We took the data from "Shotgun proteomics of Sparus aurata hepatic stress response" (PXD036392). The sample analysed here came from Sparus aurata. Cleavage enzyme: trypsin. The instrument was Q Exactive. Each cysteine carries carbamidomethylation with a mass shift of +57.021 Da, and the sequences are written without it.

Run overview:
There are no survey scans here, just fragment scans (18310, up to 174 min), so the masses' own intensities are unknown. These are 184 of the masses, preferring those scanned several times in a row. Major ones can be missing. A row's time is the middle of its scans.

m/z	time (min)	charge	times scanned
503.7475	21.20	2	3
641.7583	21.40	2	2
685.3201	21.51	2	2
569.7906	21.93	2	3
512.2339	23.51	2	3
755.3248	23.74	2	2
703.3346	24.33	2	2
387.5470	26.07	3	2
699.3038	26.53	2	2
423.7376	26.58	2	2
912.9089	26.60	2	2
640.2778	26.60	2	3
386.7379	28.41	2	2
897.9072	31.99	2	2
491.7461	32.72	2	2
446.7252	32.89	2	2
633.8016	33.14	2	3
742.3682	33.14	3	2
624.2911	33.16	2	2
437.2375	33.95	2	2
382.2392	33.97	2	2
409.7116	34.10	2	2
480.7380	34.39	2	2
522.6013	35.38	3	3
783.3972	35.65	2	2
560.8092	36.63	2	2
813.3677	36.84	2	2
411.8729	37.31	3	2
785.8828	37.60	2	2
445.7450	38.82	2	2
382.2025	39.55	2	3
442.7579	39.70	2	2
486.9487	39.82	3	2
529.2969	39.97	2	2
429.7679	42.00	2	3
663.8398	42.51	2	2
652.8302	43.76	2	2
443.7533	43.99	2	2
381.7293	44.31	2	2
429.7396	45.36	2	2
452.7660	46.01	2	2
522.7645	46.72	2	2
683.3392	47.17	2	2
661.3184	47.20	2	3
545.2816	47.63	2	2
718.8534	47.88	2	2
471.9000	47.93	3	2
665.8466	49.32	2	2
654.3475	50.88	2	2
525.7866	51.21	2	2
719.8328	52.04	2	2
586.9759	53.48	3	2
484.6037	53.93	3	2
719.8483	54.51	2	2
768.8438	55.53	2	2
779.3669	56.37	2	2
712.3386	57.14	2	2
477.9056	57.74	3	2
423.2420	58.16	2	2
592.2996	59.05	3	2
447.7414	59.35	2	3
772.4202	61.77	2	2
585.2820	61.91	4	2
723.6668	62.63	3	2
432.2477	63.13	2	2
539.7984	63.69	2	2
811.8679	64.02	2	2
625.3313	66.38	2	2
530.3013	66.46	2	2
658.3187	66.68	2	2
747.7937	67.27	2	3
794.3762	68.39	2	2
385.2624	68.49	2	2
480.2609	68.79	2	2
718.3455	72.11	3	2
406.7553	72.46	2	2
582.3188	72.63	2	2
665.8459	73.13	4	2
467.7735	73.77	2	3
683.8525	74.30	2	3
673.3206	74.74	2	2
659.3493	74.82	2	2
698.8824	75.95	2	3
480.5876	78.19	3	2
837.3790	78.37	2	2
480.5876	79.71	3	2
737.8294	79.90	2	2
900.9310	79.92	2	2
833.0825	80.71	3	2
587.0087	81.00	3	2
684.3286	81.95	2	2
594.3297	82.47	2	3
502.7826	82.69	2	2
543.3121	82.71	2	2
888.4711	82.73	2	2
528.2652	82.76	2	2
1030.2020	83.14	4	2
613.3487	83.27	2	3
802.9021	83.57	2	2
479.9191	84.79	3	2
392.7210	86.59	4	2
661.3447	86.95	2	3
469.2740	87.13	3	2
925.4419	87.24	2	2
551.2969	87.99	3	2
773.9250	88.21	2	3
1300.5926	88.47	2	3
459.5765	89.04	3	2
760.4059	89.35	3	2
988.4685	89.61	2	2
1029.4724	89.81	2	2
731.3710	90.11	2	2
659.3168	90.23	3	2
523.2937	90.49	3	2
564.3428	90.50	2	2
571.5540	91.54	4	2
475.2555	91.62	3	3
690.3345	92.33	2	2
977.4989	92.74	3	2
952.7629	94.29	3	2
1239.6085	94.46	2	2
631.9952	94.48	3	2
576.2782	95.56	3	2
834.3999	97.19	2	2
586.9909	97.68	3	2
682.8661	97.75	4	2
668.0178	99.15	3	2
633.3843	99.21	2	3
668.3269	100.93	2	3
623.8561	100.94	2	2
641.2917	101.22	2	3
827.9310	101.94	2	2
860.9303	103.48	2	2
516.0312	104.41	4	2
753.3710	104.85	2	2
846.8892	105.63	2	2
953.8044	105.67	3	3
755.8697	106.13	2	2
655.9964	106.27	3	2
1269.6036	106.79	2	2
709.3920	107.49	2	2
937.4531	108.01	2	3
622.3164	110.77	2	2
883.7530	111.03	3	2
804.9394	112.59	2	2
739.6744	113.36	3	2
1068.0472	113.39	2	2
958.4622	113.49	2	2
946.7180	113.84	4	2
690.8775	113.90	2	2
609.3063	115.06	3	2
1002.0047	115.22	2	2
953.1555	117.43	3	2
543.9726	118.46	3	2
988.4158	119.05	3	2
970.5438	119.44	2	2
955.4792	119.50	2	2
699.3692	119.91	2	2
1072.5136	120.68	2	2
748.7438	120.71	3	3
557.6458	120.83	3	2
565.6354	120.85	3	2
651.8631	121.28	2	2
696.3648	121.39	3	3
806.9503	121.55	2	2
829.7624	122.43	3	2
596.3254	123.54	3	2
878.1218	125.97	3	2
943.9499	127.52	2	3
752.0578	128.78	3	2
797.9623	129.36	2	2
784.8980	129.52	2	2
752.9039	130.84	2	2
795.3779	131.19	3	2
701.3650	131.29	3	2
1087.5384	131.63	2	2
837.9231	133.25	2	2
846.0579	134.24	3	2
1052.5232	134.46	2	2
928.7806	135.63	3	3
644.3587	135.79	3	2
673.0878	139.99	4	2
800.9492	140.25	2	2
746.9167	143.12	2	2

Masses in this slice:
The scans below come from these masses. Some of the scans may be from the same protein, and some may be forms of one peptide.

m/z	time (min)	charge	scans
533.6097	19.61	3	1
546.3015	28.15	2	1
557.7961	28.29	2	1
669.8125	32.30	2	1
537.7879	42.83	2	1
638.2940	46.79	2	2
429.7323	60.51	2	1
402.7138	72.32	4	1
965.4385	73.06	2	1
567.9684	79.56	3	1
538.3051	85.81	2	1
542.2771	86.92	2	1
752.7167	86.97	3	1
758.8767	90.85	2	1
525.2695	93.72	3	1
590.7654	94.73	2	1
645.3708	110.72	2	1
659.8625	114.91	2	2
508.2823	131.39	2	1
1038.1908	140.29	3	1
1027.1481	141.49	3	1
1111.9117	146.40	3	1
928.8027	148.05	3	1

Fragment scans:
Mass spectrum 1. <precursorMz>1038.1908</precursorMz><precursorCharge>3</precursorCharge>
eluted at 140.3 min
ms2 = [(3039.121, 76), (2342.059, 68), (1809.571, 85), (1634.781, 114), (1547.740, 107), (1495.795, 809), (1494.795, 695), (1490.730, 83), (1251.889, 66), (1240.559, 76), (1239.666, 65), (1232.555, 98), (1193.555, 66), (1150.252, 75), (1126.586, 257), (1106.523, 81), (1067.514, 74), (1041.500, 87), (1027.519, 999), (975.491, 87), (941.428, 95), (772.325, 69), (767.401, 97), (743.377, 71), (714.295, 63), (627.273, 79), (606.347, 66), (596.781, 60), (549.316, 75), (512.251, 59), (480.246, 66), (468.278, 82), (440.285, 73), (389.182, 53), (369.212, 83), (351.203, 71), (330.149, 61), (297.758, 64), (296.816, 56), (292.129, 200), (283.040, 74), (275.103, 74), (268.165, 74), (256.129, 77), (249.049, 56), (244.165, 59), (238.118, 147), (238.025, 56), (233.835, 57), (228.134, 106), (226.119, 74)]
Peak labels: 226.119 = internal QP; 228.134 = internal VQ; 238.118 = internal PAS-H2O; 256.129 = internal PAS; 268.165 = internal VPA; 275.103 = b2-NH3; 292.129 = b2; 369.212 = internal PASL; 389.182 = b3; 468.278 = internal PASLV; 767.401 = y7; 772.325 = b7-H2O; 1027.519 = y9; 1126.586 = y10; 1232.555 = b12; 1239.666 = y11; 1494.795 = y14; 1495.795 = y14 isotope
Candidates, best first:
#1 YQPQGSEGASVQVTSVPASLVPYSLSFSAR [90%]
From: von Willebrand factor A domain-containing protein 5A-like (LOC115566878, A0A671W736)

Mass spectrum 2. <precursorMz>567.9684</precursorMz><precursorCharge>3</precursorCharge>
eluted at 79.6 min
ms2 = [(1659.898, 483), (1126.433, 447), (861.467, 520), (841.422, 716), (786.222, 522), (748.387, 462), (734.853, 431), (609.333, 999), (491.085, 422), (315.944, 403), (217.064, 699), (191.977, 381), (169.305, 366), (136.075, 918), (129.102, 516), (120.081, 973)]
Peak labels: 129.102 = y1-H2O; 136.075 = imm Y; 609.333 = y5; 748.387 = b6; 841.422 = y7; 861.467 = b7
Candidates, best first:
#1 KYIEDVIMTPLDHK [60%]
From: 6-pyruvoyl tetrahydrobiopterin synthase (PTS, A0A671V752), if the peptide is right

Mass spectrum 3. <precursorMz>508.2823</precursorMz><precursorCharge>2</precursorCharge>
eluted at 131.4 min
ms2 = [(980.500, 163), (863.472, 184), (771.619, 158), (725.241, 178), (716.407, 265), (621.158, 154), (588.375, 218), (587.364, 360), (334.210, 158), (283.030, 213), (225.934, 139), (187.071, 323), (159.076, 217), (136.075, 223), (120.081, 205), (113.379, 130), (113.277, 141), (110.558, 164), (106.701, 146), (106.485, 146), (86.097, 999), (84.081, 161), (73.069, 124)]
Peak labels: 86.097 = imm L/I; 159.076 = a2; 187.071 = b2; 587.364 = y4; 716.407 = y5
Candidates, best first:
#1 DALEWLIR [90%]
From: Xaa-Pro aminopeptidase 1 (XPNPEP1, A0A671WIK1)

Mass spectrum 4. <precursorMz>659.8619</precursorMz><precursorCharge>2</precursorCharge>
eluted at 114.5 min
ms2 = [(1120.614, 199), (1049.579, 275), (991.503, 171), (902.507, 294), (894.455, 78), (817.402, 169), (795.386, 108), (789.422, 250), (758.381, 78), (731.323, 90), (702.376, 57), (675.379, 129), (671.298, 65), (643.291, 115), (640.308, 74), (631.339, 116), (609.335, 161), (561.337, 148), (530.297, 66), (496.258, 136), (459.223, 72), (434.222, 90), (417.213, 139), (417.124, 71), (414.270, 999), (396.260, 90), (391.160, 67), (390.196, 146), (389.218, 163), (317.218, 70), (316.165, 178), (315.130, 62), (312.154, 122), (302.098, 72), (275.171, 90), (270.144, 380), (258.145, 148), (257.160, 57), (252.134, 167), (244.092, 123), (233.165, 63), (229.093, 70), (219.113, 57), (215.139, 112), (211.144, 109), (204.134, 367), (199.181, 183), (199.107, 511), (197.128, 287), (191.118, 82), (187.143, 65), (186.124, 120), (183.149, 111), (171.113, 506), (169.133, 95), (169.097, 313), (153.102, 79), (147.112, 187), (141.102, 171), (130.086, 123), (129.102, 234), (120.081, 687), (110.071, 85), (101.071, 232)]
Peak labels: 120.081 = imm F; 129.102 = y1-H2O; 130.086 = y1-NH3; 141.102 = internal PA-CO; 147.112 = y1; 169.097 = internal PA; 171.113 = a2; 183.149 = internal PL-CO; 186.124 = y2-H2O; 191.118 = internal AF-CO; 199.107 = b2; 204.134 = y2; 211.144 = internal PL; 219.113 = internal AF; 229.093 = internal NN; 252.134 = b3-H2O; 270.144 = b3; 316.165 = internal PAF; 317.218 = y3; 389.218 = a4; 396.260 = y4-H2O; 414.270 = y4; 417.213 = b4; 530.297 = b5; 561.337 = y5; 609.335 = y11^2; 675.379 = y6; 758.381 = b7; 789.422 = y7; 902.507 = y8; 1049.579 = y9; 1120.614 = y10
Candidates, best first:
#1 TPAFLNNFPLGK [99%]
From: Eukaryotic translation elongation factor 1 gamma (EEF1G, A0A671VRJ6)

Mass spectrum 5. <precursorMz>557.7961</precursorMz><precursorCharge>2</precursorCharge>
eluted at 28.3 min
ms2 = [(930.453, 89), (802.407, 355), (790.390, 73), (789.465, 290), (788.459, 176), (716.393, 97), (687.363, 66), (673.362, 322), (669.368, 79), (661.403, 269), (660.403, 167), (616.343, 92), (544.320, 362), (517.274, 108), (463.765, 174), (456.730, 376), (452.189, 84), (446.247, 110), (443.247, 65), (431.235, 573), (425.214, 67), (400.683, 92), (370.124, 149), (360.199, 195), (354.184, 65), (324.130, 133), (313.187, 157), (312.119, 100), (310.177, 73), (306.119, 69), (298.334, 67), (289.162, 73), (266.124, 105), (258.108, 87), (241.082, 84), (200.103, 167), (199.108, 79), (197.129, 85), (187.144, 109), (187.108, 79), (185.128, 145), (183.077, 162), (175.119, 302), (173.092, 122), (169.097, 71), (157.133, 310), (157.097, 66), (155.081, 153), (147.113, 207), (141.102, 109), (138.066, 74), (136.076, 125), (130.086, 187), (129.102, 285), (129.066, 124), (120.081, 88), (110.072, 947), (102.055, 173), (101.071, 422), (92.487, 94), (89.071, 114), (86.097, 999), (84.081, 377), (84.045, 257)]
Peak labels: 84.045 = imm E-H2O; 86.097 = imm L/I; 101.071 = imm Q; 102.055 = imm E; 157.133 = a2; 175.119 = y1; 185.128 = b2; 289.162 = y2; 313.187 = b3; 360.199 = y3; 431.235 = y4; 456.730 = y8-H2O^2; 544.320 = y5; 673.362 = y6; 802.407 = y7
Candidates, best first:
#1 LAQEELAANR [99%]
From: Early endosome antigen 1 (EEA1, A0A671X967)
Likely interfering peptide: DAHQSLLATR/2 at m/z 556.30, with 324.130 = b3; 452.189 = b4; 660.403 = y6; 788.459 = y7

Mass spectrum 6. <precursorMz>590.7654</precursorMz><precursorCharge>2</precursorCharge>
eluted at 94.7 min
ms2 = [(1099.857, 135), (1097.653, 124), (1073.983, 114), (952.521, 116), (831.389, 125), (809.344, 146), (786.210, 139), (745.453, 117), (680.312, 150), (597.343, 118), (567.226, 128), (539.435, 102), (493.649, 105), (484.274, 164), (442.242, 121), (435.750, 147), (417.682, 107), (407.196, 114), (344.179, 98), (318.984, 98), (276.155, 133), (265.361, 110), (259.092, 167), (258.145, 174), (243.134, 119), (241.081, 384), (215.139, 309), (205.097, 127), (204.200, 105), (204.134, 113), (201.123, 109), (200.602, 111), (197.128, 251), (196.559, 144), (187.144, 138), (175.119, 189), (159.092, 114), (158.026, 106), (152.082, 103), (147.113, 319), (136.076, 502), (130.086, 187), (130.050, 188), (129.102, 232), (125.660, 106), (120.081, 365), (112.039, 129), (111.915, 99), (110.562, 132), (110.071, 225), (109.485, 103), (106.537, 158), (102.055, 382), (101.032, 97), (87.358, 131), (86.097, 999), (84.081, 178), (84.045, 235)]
Peak labels: 84.045 = imm E-H2O; 84.081 = imm K-NH3; 86.097 = imm L/I; 102.055 = a1; 129.102 = y1-H2O; 130.050 = b1; 130.086 = y1-NH3; 147.113 = y1; 241.081 = b2-H2O; 258.145 = y2-H2O; 259.092 = b2; 276.155 = y2; 344.179 = a3; 407.196 = y3; 567.226 = y4; 680.312 = y5
Candidates, best first:
#1 [Acetyl]-SELEICMEK [99%]
From: Protein S100 (D0VB94)

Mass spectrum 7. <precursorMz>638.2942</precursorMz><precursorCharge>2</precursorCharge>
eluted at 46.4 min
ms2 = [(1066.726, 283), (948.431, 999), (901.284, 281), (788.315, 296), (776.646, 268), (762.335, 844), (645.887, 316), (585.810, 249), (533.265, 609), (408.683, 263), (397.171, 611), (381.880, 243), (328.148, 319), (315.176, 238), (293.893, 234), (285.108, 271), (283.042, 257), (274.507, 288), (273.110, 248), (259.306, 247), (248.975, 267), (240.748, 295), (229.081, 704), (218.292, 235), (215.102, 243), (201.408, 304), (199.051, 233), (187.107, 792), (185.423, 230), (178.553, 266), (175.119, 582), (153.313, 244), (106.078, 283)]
Peak labels: 175.119 = y1; 229.081 = b2; 328.148 = b3; 397.171 = b4-H2O; 533.265 = y5; 762.335 = y7; 948.431 = y9
Candidates, best first:
#1 [Acetyl]-ADVSVNDSAAER [90%]
From: 6-pyruvoyl tetrahydrobiopterin synthase (PTS, A0A671V752)

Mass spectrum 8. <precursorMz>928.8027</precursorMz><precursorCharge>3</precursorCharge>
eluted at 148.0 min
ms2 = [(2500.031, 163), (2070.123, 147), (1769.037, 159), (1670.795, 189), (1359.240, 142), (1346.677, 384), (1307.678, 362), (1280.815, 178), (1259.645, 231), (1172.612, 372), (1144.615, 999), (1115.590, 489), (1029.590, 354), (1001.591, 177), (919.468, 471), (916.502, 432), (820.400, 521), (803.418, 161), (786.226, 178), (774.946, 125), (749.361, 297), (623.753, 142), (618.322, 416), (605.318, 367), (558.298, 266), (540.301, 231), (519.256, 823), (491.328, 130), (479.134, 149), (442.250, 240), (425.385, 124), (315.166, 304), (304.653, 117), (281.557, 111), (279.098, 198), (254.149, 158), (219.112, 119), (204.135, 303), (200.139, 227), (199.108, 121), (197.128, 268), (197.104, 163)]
Peak labels: 197.104 = b2-NH3; 197.128 = internal PV; 199.108 = internal PT; 204.135 = y2; 254.149 = internal GPV; 279.098 = internal DY; 315.166 = y3-H2O; 519.256 = y4; 540.301 = internal PTLID; 558.298 = y10^2; 605.318 = b5; 618.322 = y5; 749.361 = y6; 803.418 = b7; 820.400 = y7; 916.502 = b8; 919.468 = y8; 1001.591 = a9; 1029.590 = b9; 1115.590 = y10; 1144.615 = b10; 1172.612 = y11; 1259.645 = y12; 1307.678 = b11; 1346.677 = y13
Candidates, best first:
#1 GRPFFPTLIDYMSSGPVVAMVWEGK [99%]
From: Nucleoside diphosphate kinase (LOC115571334, A0A671VSM6)

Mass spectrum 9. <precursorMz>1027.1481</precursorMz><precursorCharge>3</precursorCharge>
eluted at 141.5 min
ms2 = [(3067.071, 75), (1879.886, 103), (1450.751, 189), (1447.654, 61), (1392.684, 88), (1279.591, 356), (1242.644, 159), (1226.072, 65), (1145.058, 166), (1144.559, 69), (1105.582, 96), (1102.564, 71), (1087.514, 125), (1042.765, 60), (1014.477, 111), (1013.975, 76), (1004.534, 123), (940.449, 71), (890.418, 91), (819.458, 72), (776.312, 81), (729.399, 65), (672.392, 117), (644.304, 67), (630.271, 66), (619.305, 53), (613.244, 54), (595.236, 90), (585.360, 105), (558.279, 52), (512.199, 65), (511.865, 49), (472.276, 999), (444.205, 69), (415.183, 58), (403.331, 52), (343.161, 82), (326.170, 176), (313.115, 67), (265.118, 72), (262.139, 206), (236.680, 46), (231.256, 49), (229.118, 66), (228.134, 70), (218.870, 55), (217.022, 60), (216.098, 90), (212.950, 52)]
Peak labels: 216.098 = internal NT; 229.118 = internal LD; 262.139 = y2; 265.118 = internal TY; 326.170 = internal PLD; 343.161 = internal LDN; 415.183 = b4; 444.205 = internal LDNT; 472.276 = y4; 512.199 = b5-NH3; 585.360 = y5; 613.244 = b6-NH3; 630.271 = b6; 672.392 = y6; 776.312 = b7-NH3; 819.458 = y7; 940.449 = y17^2; 1004.534 = y9; 1013.975 = y18^2; 1014.477 = y18^2 isotope; 1087.514 = y19^2; 1105.582 = y10; 1242.644 = y11; 1879.886 = y17
Candidates, best first:
#1 GELDNTYIFFTSDNGYHTGQFSLPLDK [99%]
From: N-acetylglucosamine-6-sulfatase (GNS, A0A671XAC5)

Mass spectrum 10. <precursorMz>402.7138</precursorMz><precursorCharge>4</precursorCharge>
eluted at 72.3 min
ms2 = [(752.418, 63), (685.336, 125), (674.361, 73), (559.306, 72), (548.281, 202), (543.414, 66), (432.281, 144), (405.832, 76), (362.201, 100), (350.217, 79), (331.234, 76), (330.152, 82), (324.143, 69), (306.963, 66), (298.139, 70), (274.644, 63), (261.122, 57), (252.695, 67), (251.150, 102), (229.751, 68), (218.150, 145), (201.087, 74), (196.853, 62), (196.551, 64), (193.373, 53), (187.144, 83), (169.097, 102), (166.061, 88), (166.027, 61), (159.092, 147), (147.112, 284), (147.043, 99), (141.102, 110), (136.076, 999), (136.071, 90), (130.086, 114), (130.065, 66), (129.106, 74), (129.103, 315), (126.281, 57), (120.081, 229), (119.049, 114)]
Peak labels: 129.103 = y1-H2O; 130.086 = y1-NH3; 136.076 = imm Y; 141.102 = internal PA-CO; 147.112 = y1; 159.092 = imm W; 169.097 = internal PA; 201.087 = internal AE; 251.150 = internal LH; 261.122 = b2; 274.644 = y4^2; 298.139 = internal PAE; 324.143 = internal HW; 350.217 = internal HLV; 362.201 = y3; 548.281 = y4; 674.361 = y11^2; 685.336 = y5
Candidates, best first:
#1 YPAELHLVHWNTK [90%]
From: Carbonic anhydrase (LOC115570135, A0A671WE83)

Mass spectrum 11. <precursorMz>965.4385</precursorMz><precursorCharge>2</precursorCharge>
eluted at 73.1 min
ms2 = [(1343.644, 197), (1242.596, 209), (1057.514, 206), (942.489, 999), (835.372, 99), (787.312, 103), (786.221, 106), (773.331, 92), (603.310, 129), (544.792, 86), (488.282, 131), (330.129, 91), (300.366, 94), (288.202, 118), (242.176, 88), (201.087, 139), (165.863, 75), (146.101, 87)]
Peak labels: 201.087 = internal EA; 288.202 = y2; 330.129 = b3; 488.282 = y4; 603.310 = y5; 942.489 = y8; 1057.514 = y9; 1242.596 = y11; 1343.644 = y12
Candidates, best first:
#1 EEAEQTNADPLEDAEIR [99%]
From: Epsin 1a (epn1a, A0A671W7Y6)

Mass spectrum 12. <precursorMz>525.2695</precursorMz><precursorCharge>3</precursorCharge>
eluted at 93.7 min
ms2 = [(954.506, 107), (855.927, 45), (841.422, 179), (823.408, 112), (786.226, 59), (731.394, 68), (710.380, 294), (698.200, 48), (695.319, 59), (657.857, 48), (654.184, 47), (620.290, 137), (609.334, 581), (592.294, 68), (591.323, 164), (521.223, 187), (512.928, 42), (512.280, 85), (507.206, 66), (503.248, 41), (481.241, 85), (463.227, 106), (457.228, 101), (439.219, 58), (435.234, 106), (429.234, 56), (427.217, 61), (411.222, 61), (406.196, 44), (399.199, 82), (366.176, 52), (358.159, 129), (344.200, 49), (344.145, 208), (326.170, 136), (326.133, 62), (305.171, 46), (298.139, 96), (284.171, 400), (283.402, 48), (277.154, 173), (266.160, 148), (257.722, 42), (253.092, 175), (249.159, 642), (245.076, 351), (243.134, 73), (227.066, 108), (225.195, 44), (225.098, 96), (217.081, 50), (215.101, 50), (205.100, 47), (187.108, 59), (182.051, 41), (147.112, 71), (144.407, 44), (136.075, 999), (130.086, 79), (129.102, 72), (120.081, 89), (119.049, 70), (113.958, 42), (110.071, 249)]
Peak labels: 110.071 = imm H; 129.102 = y1-H2O; 130.086 = y1-NH3; 136.075 = imm Y; 147.112 = y1; 187.108 = internal DV-CO; 215.101 = internal DV; 217.081 = internal ED-CO; 225.098 = internal DH-CO; 227.066 = internal ED-H2O; 243.134 = internal IE; 245.076 = internal ED; 249.159 = a2; 253.092 = internal DH; 266.160 = y2-H2O; 277.154 = b2; 284.171 = y2; 305.171 = y5^2; 326.133 = internal EDV-H2O; 326.170 = internal PLD; 344.145 = internal EDV; 344.200 = internal VIM; 358.159 = internal IED; 366.176 = internal LDH; 399.199 = y3; 406.196 = b3; 427.217 = internal TPLD; 457.228 = internal IEDV; 463.227 = internal PLDH; 512.280 = y4; 521.223 = b4; 591.323 = y5-H2O; 592.294 = a5; 609.334 = y5; 620.290 = b5; 710.380 = y6; 823.408 = y7-H2O; 841.422 = y7; 954.506 = y8
Candidates, best first:
#1 YIEDVIMTPLDHK [99%]
From: 6-pyruvoyl tetrahydrobiopterin synthase (PTS, A0A671V752)

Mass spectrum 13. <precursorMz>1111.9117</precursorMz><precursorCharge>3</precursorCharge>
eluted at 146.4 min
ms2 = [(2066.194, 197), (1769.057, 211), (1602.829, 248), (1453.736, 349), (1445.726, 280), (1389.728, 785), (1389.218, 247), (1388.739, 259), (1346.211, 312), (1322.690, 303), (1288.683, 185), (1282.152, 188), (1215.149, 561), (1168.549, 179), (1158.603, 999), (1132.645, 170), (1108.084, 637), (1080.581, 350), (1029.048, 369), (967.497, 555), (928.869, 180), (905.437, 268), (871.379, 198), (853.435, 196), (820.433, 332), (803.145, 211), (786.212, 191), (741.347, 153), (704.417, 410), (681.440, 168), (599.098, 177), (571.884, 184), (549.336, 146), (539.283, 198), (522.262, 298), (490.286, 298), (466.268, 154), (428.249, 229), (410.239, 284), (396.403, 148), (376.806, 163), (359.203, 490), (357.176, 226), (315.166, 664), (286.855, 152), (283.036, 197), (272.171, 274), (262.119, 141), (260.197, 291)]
Peak labels: 260.197 = y2; 262.119 = internal NF; 315.166 = b3; 357.176 = internal NLE; 410.239 = b4-H2O; 428.249 = b4; 490.286 = y4; 539.283 = b5-H2O; 704.417 = y6; 741.347 = b7-NH3; 905.437 = b8; 1029.048 = y19^2; 1108.084 = y21^2; 1158.603 = y22^2; 1215.149 = y23^2; 1288.683 = y24^2; 1388.739 = y12; 1389.218 = y26^2; 1389.728 = y26^2 isotope; 1453.736 = y27^2; 1602.829 = y14
Candidates, best first:
#1 SLNLESNFITGTGVQAVVDALRDNDTLTEIK [90%]
From: Tropomodulin 2 (TMOD3, A0A671XXZ7)

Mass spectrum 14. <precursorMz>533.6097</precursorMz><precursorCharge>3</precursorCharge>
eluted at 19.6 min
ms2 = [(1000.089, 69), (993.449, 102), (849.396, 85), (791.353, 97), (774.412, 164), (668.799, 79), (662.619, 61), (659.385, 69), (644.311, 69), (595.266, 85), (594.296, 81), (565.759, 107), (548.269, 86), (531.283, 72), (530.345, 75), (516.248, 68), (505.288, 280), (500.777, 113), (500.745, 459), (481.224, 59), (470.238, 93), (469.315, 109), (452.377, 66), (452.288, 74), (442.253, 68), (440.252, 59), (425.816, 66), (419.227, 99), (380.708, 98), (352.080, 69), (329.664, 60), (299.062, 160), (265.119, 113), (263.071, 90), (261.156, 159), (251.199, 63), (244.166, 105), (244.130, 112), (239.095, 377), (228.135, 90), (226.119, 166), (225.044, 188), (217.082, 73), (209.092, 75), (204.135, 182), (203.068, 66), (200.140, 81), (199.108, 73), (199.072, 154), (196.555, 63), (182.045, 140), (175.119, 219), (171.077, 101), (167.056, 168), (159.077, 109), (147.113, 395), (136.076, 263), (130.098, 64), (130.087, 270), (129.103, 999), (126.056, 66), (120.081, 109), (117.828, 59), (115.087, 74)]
Peak labels: 129.103 = y1-H2O; 130.087 = y1-NH3; 147.113 = y1; 226.119 = b2-NH3; 244.130 = y2-NH3; 261.156 = y2; 419.227 = y4; 452.288 = b4-NH3; 469.315 = b4; 548.269 = y5; 565.759 = y11^2; 849.396 = y8; 993.449 = y10
Candidates, best first:
#1 KNIIHGSDSVESANK [99%]
From: Nucleoside diphosphate kinase (LOC115571334, A0A671VSM6)

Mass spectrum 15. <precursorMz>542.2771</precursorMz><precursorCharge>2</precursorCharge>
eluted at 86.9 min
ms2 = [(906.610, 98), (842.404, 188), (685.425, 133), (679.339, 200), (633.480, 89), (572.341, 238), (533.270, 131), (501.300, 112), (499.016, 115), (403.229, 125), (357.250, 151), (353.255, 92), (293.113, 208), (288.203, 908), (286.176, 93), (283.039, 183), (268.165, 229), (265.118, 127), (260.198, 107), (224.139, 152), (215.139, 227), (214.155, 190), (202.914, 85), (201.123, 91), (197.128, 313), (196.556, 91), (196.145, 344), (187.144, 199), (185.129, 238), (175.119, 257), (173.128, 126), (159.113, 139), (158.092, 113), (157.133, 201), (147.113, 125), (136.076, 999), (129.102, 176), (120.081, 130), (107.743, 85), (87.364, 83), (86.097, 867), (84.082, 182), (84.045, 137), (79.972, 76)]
Peak labels: 84.045 = imm E-H2O; 86.097 = imm L/I; 120.081 = imm F; 136.076 = imm Y; 158.092 = y1-NH3; 175.119 = y1; 214.155 = a2; 224.139 = b2-H2O; 265.118 = internal YE-CO; 288.203 = y2; 293.113 = internal YE; 403.229 = y3; 533.270 = parent-H2O^2; 679.339 = y5; 842.404 = y6
Candidates, best first:
#1 QLYEFDIR [85%]
From: N-acetylglucosamine-6-sulfatase (GNS, A0A671XAC5)

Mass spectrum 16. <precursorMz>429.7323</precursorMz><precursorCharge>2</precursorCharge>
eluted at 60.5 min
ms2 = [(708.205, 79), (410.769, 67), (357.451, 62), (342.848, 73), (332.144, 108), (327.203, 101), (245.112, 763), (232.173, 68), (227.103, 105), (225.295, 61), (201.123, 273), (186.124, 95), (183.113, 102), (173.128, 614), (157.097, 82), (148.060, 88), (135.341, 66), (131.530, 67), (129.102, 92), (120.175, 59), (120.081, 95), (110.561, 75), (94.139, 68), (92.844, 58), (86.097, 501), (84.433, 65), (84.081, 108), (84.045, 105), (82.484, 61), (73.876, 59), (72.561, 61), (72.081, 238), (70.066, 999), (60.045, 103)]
Peak labels: 60.045 = imm S; 70.066 = imm P; 72.081 = imm V; 84.045 = imm E-H2O; 86.097 = imm L/I; 148.060 = y1; 173.128 = a2; 183.113 = b2-H2O; 201.123 = b2; 227.103 = y2-H2O; 245.112 = y2; 327.203 = internal VLN; 332.144 = y3
Candidates, best first:
#1 TVLNVSPE [99%]
From: Alcohol dehydrogenase 1-like (LOC115566408, A0A671WYC0)

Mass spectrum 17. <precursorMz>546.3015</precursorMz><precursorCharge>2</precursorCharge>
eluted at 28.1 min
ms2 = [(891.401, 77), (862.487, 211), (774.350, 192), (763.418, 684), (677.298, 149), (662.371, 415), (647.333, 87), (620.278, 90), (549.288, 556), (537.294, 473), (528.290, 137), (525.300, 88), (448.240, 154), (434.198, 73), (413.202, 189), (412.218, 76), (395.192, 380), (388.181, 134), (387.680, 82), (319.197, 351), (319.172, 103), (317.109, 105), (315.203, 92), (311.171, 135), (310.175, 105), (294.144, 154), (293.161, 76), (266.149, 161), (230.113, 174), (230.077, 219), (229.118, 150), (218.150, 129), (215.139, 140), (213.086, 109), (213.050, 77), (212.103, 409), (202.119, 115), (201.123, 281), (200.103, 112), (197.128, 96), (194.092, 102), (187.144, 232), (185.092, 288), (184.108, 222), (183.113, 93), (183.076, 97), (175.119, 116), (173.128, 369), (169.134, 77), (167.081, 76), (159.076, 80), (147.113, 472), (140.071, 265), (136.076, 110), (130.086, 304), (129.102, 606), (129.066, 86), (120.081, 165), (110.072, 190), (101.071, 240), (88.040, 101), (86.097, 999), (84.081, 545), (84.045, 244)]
Peak labels: 84.045 = imm E-H2O; 84.081 = imm K-NH3; 86.097 = imm L/I; 101.071 = a1; 129.102 = y1-H2O; 130.086 = y1-NH3; 147.113 = y1; 187.144 = internal TL-CO; 197.128 = internal TL-H2O; 201.123 = y2-NH3; 202.119 = a2; 212.103 = b2-H2O; 213.086 = b2-NH3; 215.139 = internal TL; 218.150 = y2; 230.113 = b2; 311.171 = b3-H2O; 319.197 = y3; 412.218 = b4-H2O; 413.202 = b4-NH3; 448.240 = y4; 525.300 = b5-H2O; 537.294 = parent-H2O^2; 549.288 = y5; 662.371 = y6; 763.418 = y7; 862.487 = y8
Candidates, best first:
#1 QTVTLTETAK [99%]
From: Vitellogenin domain-containing protein (pum2, A0A671W5P2)

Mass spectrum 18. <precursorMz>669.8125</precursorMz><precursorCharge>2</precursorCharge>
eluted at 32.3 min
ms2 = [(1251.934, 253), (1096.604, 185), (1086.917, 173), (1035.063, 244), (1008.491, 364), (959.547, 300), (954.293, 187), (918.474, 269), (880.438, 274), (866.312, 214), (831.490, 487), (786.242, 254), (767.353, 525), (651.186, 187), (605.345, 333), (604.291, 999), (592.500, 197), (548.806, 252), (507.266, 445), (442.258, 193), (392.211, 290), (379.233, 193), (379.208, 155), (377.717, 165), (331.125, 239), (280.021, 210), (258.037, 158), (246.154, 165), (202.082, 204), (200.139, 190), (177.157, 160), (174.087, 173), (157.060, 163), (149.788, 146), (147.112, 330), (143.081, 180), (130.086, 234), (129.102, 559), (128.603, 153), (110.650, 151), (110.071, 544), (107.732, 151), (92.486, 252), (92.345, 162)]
Peak labels: 129.102 = y1-H2O; 130.086 = y1-NH3; 147.112 = y1; 174.087 = a2; 202.082 = b2; 331.125 = b3; 392.211 = y4; 604.291 = y6; 767.353 = y7; 880.438 = y8; 1008.491 = y10
Candidates, best first:
#1 NSEGALYPDGTSK [99%]
From: ferroxidase (HEPH, A0A671WZZ9)

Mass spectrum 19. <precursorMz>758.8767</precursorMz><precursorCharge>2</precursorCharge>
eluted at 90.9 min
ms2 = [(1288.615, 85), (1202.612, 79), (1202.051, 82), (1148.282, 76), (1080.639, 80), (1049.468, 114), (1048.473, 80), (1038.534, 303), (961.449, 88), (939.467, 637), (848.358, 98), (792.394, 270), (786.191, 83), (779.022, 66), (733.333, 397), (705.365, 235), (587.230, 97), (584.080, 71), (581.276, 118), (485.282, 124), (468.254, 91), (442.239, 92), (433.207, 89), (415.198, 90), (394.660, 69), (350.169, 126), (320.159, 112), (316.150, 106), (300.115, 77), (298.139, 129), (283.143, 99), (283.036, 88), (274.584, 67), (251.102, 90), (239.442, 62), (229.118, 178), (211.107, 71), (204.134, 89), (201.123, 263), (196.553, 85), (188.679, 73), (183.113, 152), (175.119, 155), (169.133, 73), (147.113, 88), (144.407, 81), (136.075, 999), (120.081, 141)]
Peak labels: 120.081 = imm F; 136.075 = imm Y; 175.119 = y1; 201.123 = a2; 211.107 = b2-H2O; 229.118 = b2; 251.102 = internal SY; 298.139 = b3-H2O; 316.150 = b3; 350.169 = internal VSY; 468.254 = y5-NH3; 485.282 = y5; 705.365 = y7; 792.394 = y8; 939.467 = y9; 1038.534 = y10
Candidates, best first:
#1 EVSYVFSGYGPGVR [99%]
From: P1, F-box associated domain containing (nccrp1, A0A671WR23)
Likely interfering peptide: VGYFSLDPDSTADK/2 at m/z 757.85, with 147.113 = y1; 320.159 = b3; 733.333 = y7; 848.358 = y8; 961.449 = y9; 1048.473 = y10

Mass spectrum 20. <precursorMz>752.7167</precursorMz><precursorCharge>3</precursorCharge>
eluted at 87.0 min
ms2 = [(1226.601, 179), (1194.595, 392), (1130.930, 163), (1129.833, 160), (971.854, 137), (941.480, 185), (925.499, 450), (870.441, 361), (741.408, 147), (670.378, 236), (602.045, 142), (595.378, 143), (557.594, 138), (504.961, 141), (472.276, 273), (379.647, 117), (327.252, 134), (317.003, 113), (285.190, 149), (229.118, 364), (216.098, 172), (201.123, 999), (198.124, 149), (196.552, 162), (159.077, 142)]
Peak labels: 159.077 = internal SA; 201.123 = a2; 229.118 = b2; 472.276 = y4; 670.378 = y6; 741.408 = y7; 925.499 = y9; 1194.595 = y12
Candidates, best first:
#1 DIIDTQTFKPGDPSAPTPIDK [90%]
From: Ig-like domain-containing protein (A0A671VA98)

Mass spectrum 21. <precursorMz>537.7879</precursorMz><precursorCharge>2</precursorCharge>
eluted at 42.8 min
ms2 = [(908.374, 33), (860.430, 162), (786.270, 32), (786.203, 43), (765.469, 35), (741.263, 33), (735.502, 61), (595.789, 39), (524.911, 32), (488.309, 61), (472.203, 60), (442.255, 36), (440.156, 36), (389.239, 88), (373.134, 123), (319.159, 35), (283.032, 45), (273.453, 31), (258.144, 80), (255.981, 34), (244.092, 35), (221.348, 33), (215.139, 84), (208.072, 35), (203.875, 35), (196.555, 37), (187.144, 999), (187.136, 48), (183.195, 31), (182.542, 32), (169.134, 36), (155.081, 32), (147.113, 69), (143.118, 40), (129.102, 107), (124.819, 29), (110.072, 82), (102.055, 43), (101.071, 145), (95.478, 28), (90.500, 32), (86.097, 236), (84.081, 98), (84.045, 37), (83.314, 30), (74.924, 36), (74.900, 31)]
Peak labels: 84.045 = imm E-H2O; 84.081 = imm K-NH3; 86.097 = imm L/I; 101.071 = imm Q; 102.055 = imm E; 129.102 = y1-H2O; 147.113 = y1; 187.144 = a2; 215.139 = b2; 244.092 = internal DQ; 258.144 = y2-H2O; 373.134 = internal DQE; 389.239 = y3; 472.203 = internal DQEV; 488.309 = y4; 860.430 = y7
Candidates, best first:
#1 TIDQEVLEK [98%]
From: N-acetylglucosamine-6-sulfatase (GNS, A0A671XAC5)

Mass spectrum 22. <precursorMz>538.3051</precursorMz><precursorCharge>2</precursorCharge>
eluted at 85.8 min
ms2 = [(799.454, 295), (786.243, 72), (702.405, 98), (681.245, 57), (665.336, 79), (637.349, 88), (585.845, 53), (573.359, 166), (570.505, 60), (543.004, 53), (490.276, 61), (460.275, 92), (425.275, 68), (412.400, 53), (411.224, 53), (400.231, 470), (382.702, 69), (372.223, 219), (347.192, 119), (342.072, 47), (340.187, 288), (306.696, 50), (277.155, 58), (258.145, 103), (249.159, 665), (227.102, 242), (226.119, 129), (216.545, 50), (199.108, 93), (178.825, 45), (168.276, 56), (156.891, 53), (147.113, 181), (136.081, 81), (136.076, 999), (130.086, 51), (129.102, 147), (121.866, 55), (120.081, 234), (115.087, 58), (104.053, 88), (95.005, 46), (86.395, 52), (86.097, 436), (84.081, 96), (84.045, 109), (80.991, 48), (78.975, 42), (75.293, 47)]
Peak labels: 84.045 = imm E-H2O; 84.081 = imm K-NH3; 86.097 = imm L/I; 129.102 = y1-H2O; 130.086 = y1-NH3; 136.076 = imm Y; 147.113 = y1; 199.108 = internal PE-CO; 227.102 = internal PE; 249.159 = a2; 258.145 = y2-H2O; 277.155 = b2; 340.187 = internal LPE; 347.192 = y3; 400.231 = y7^2; 460.275 = y4; 573.359 = y5; 702.405 = y6; 799.454 = y7
Candidates, best first:
#1 YLPELLAEK [99%]
From: KH domain-containing, RNA-binding, signal transduction-associated protein 1 (KHDRBS1, A0A671XDZ3)

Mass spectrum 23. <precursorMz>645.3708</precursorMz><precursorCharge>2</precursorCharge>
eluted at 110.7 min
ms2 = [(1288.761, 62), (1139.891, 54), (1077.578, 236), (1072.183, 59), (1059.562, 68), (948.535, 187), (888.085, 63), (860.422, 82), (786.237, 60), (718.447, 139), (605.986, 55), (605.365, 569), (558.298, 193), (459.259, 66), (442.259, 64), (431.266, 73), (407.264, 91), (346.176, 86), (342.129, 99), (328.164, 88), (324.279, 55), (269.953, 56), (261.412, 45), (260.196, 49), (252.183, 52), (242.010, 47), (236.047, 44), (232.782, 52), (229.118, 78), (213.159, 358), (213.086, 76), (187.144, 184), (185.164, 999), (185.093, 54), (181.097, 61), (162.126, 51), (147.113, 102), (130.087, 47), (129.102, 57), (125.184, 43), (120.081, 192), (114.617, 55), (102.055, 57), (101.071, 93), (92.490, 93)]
Peak labels: 102.055 = imm E; 120.081 = imm F; 129.102 = y1-H2O; 130.087 = y1-NH3; 147.113 = y1; 185.164 = a2; 213.159 = b2; 229.118 = internal VE; 260.196 = y2; 328.164 = internal PTF-H2O; 346.176 = internal PTF; 407.264 = y3; 459.259 = internal LPTF; 605.365 = y5; 718.447 = y6; 948.535 = y8; 1059.562 = y9-H2O; 1077.578 = y9
Candidates, best first:
#1 LVETELPTFLK [99%]
From: Protein S100 (D0VB94)

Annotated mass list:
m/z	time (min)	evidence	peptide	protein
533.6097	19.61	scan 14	KNIIHGSDSVESANK	Nucleoside diphosphate kinase (A0A671VSM6)
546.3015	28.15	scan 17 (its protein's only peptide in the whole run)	QTVTLTETAK	pum2 (rests on one peptide)
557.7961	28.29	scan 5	LAQEELAANR	EEA1
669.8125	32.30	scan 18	NSEGALYPDGTSK	HEPH
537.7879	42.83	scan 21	TIDQEVLEK	GNS
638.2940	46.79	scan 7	[Acetyl]-ADVSVNDSAAER	PTS
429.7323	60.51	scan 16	TVLNVSPE	Alcohol dehydrogenase 1-like (A0A671WYC0)
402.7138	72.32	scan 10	YPAELHLVHWNTK	Carbonic anhydrase (A0A671WE83)
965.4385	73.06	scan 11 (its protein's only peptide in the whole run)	EEAEQTNADPLEDAEIR	epn1a (rests on one peptide)
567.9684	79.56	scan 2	KYIEDVIMTPLDHK (uncertain)	PTS, if the peptide is right
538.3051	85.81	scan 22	YLPELLAEK	KHDRBS1
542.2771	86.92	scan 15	QLYEFDIR	GNS
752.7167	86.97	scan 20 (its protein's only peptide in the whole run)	DIIDTQTFKPGDPSAPTPIDK	Ig-like domain-containing protein (A0A671VA98) (rests on one peptide)
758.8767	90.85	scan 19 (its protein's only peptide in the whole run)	EVSYVFSGYGPGVR	nccrp1 (rests on one peptide)
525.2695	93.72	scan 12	YIEDVIMTPLDHK	PTS
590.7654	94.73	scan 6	[Acetyl]-SELEICMEK	Protein S100 (D0VB94)
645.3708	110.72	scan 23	LVETELPTFLK	Protein S100 (D0VB94)
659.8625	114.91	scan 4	TPAFLNNFPLGK	EEF1G
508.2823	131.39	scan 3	DALEWLIR	XPNPEP1
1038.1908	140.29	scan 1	YQPQGSEGASVQVTSVPASLVPYSLSFSAR	von Willebrand factor A domain-containing protein 5A-like (A0A671W736)
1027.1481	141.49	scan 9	GELDNTYIFFTSDNGYHTGQFSLPLDK	GNS
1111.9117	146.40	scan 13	SLNLESNFITGTGVQAVVDALRDNDTLTEIK	TMOD3
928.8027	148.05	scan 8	GRPFFPTLIDYMSSGPVVAMVWEGK	Nucleoside diphosphate kinase (A0A671VSM6)

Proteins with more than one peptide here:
- Scans 6 and 23: 2 peptides of Protein S100 (D0VB94). These scans cover residues 2-10 and 36-46 of its 98 residues.
- Scans 7 and 12: 2 peptides of 6-pyruvoyl tetrahydrobiopterin synthase (PTS, A0A671V752). These scans cover residues 2-13 and 82-94 of its 148 residues. Scan 2 may belong here too.
- Scans 8 and 14: 2 peptides of Nucleoside diphosphate kinase (LOC115571334, A0A671VSM6). These scans cover residues 80-104 and 137-151 of its 174 residues.
- Scans 9, 15 and 21: 3 peptides of N-acetylglucosamine-6-sulfatase (GNS, A0A671XAC5). These scans cover residues 304-330, 332-339 and 485-493 of its 542 residues.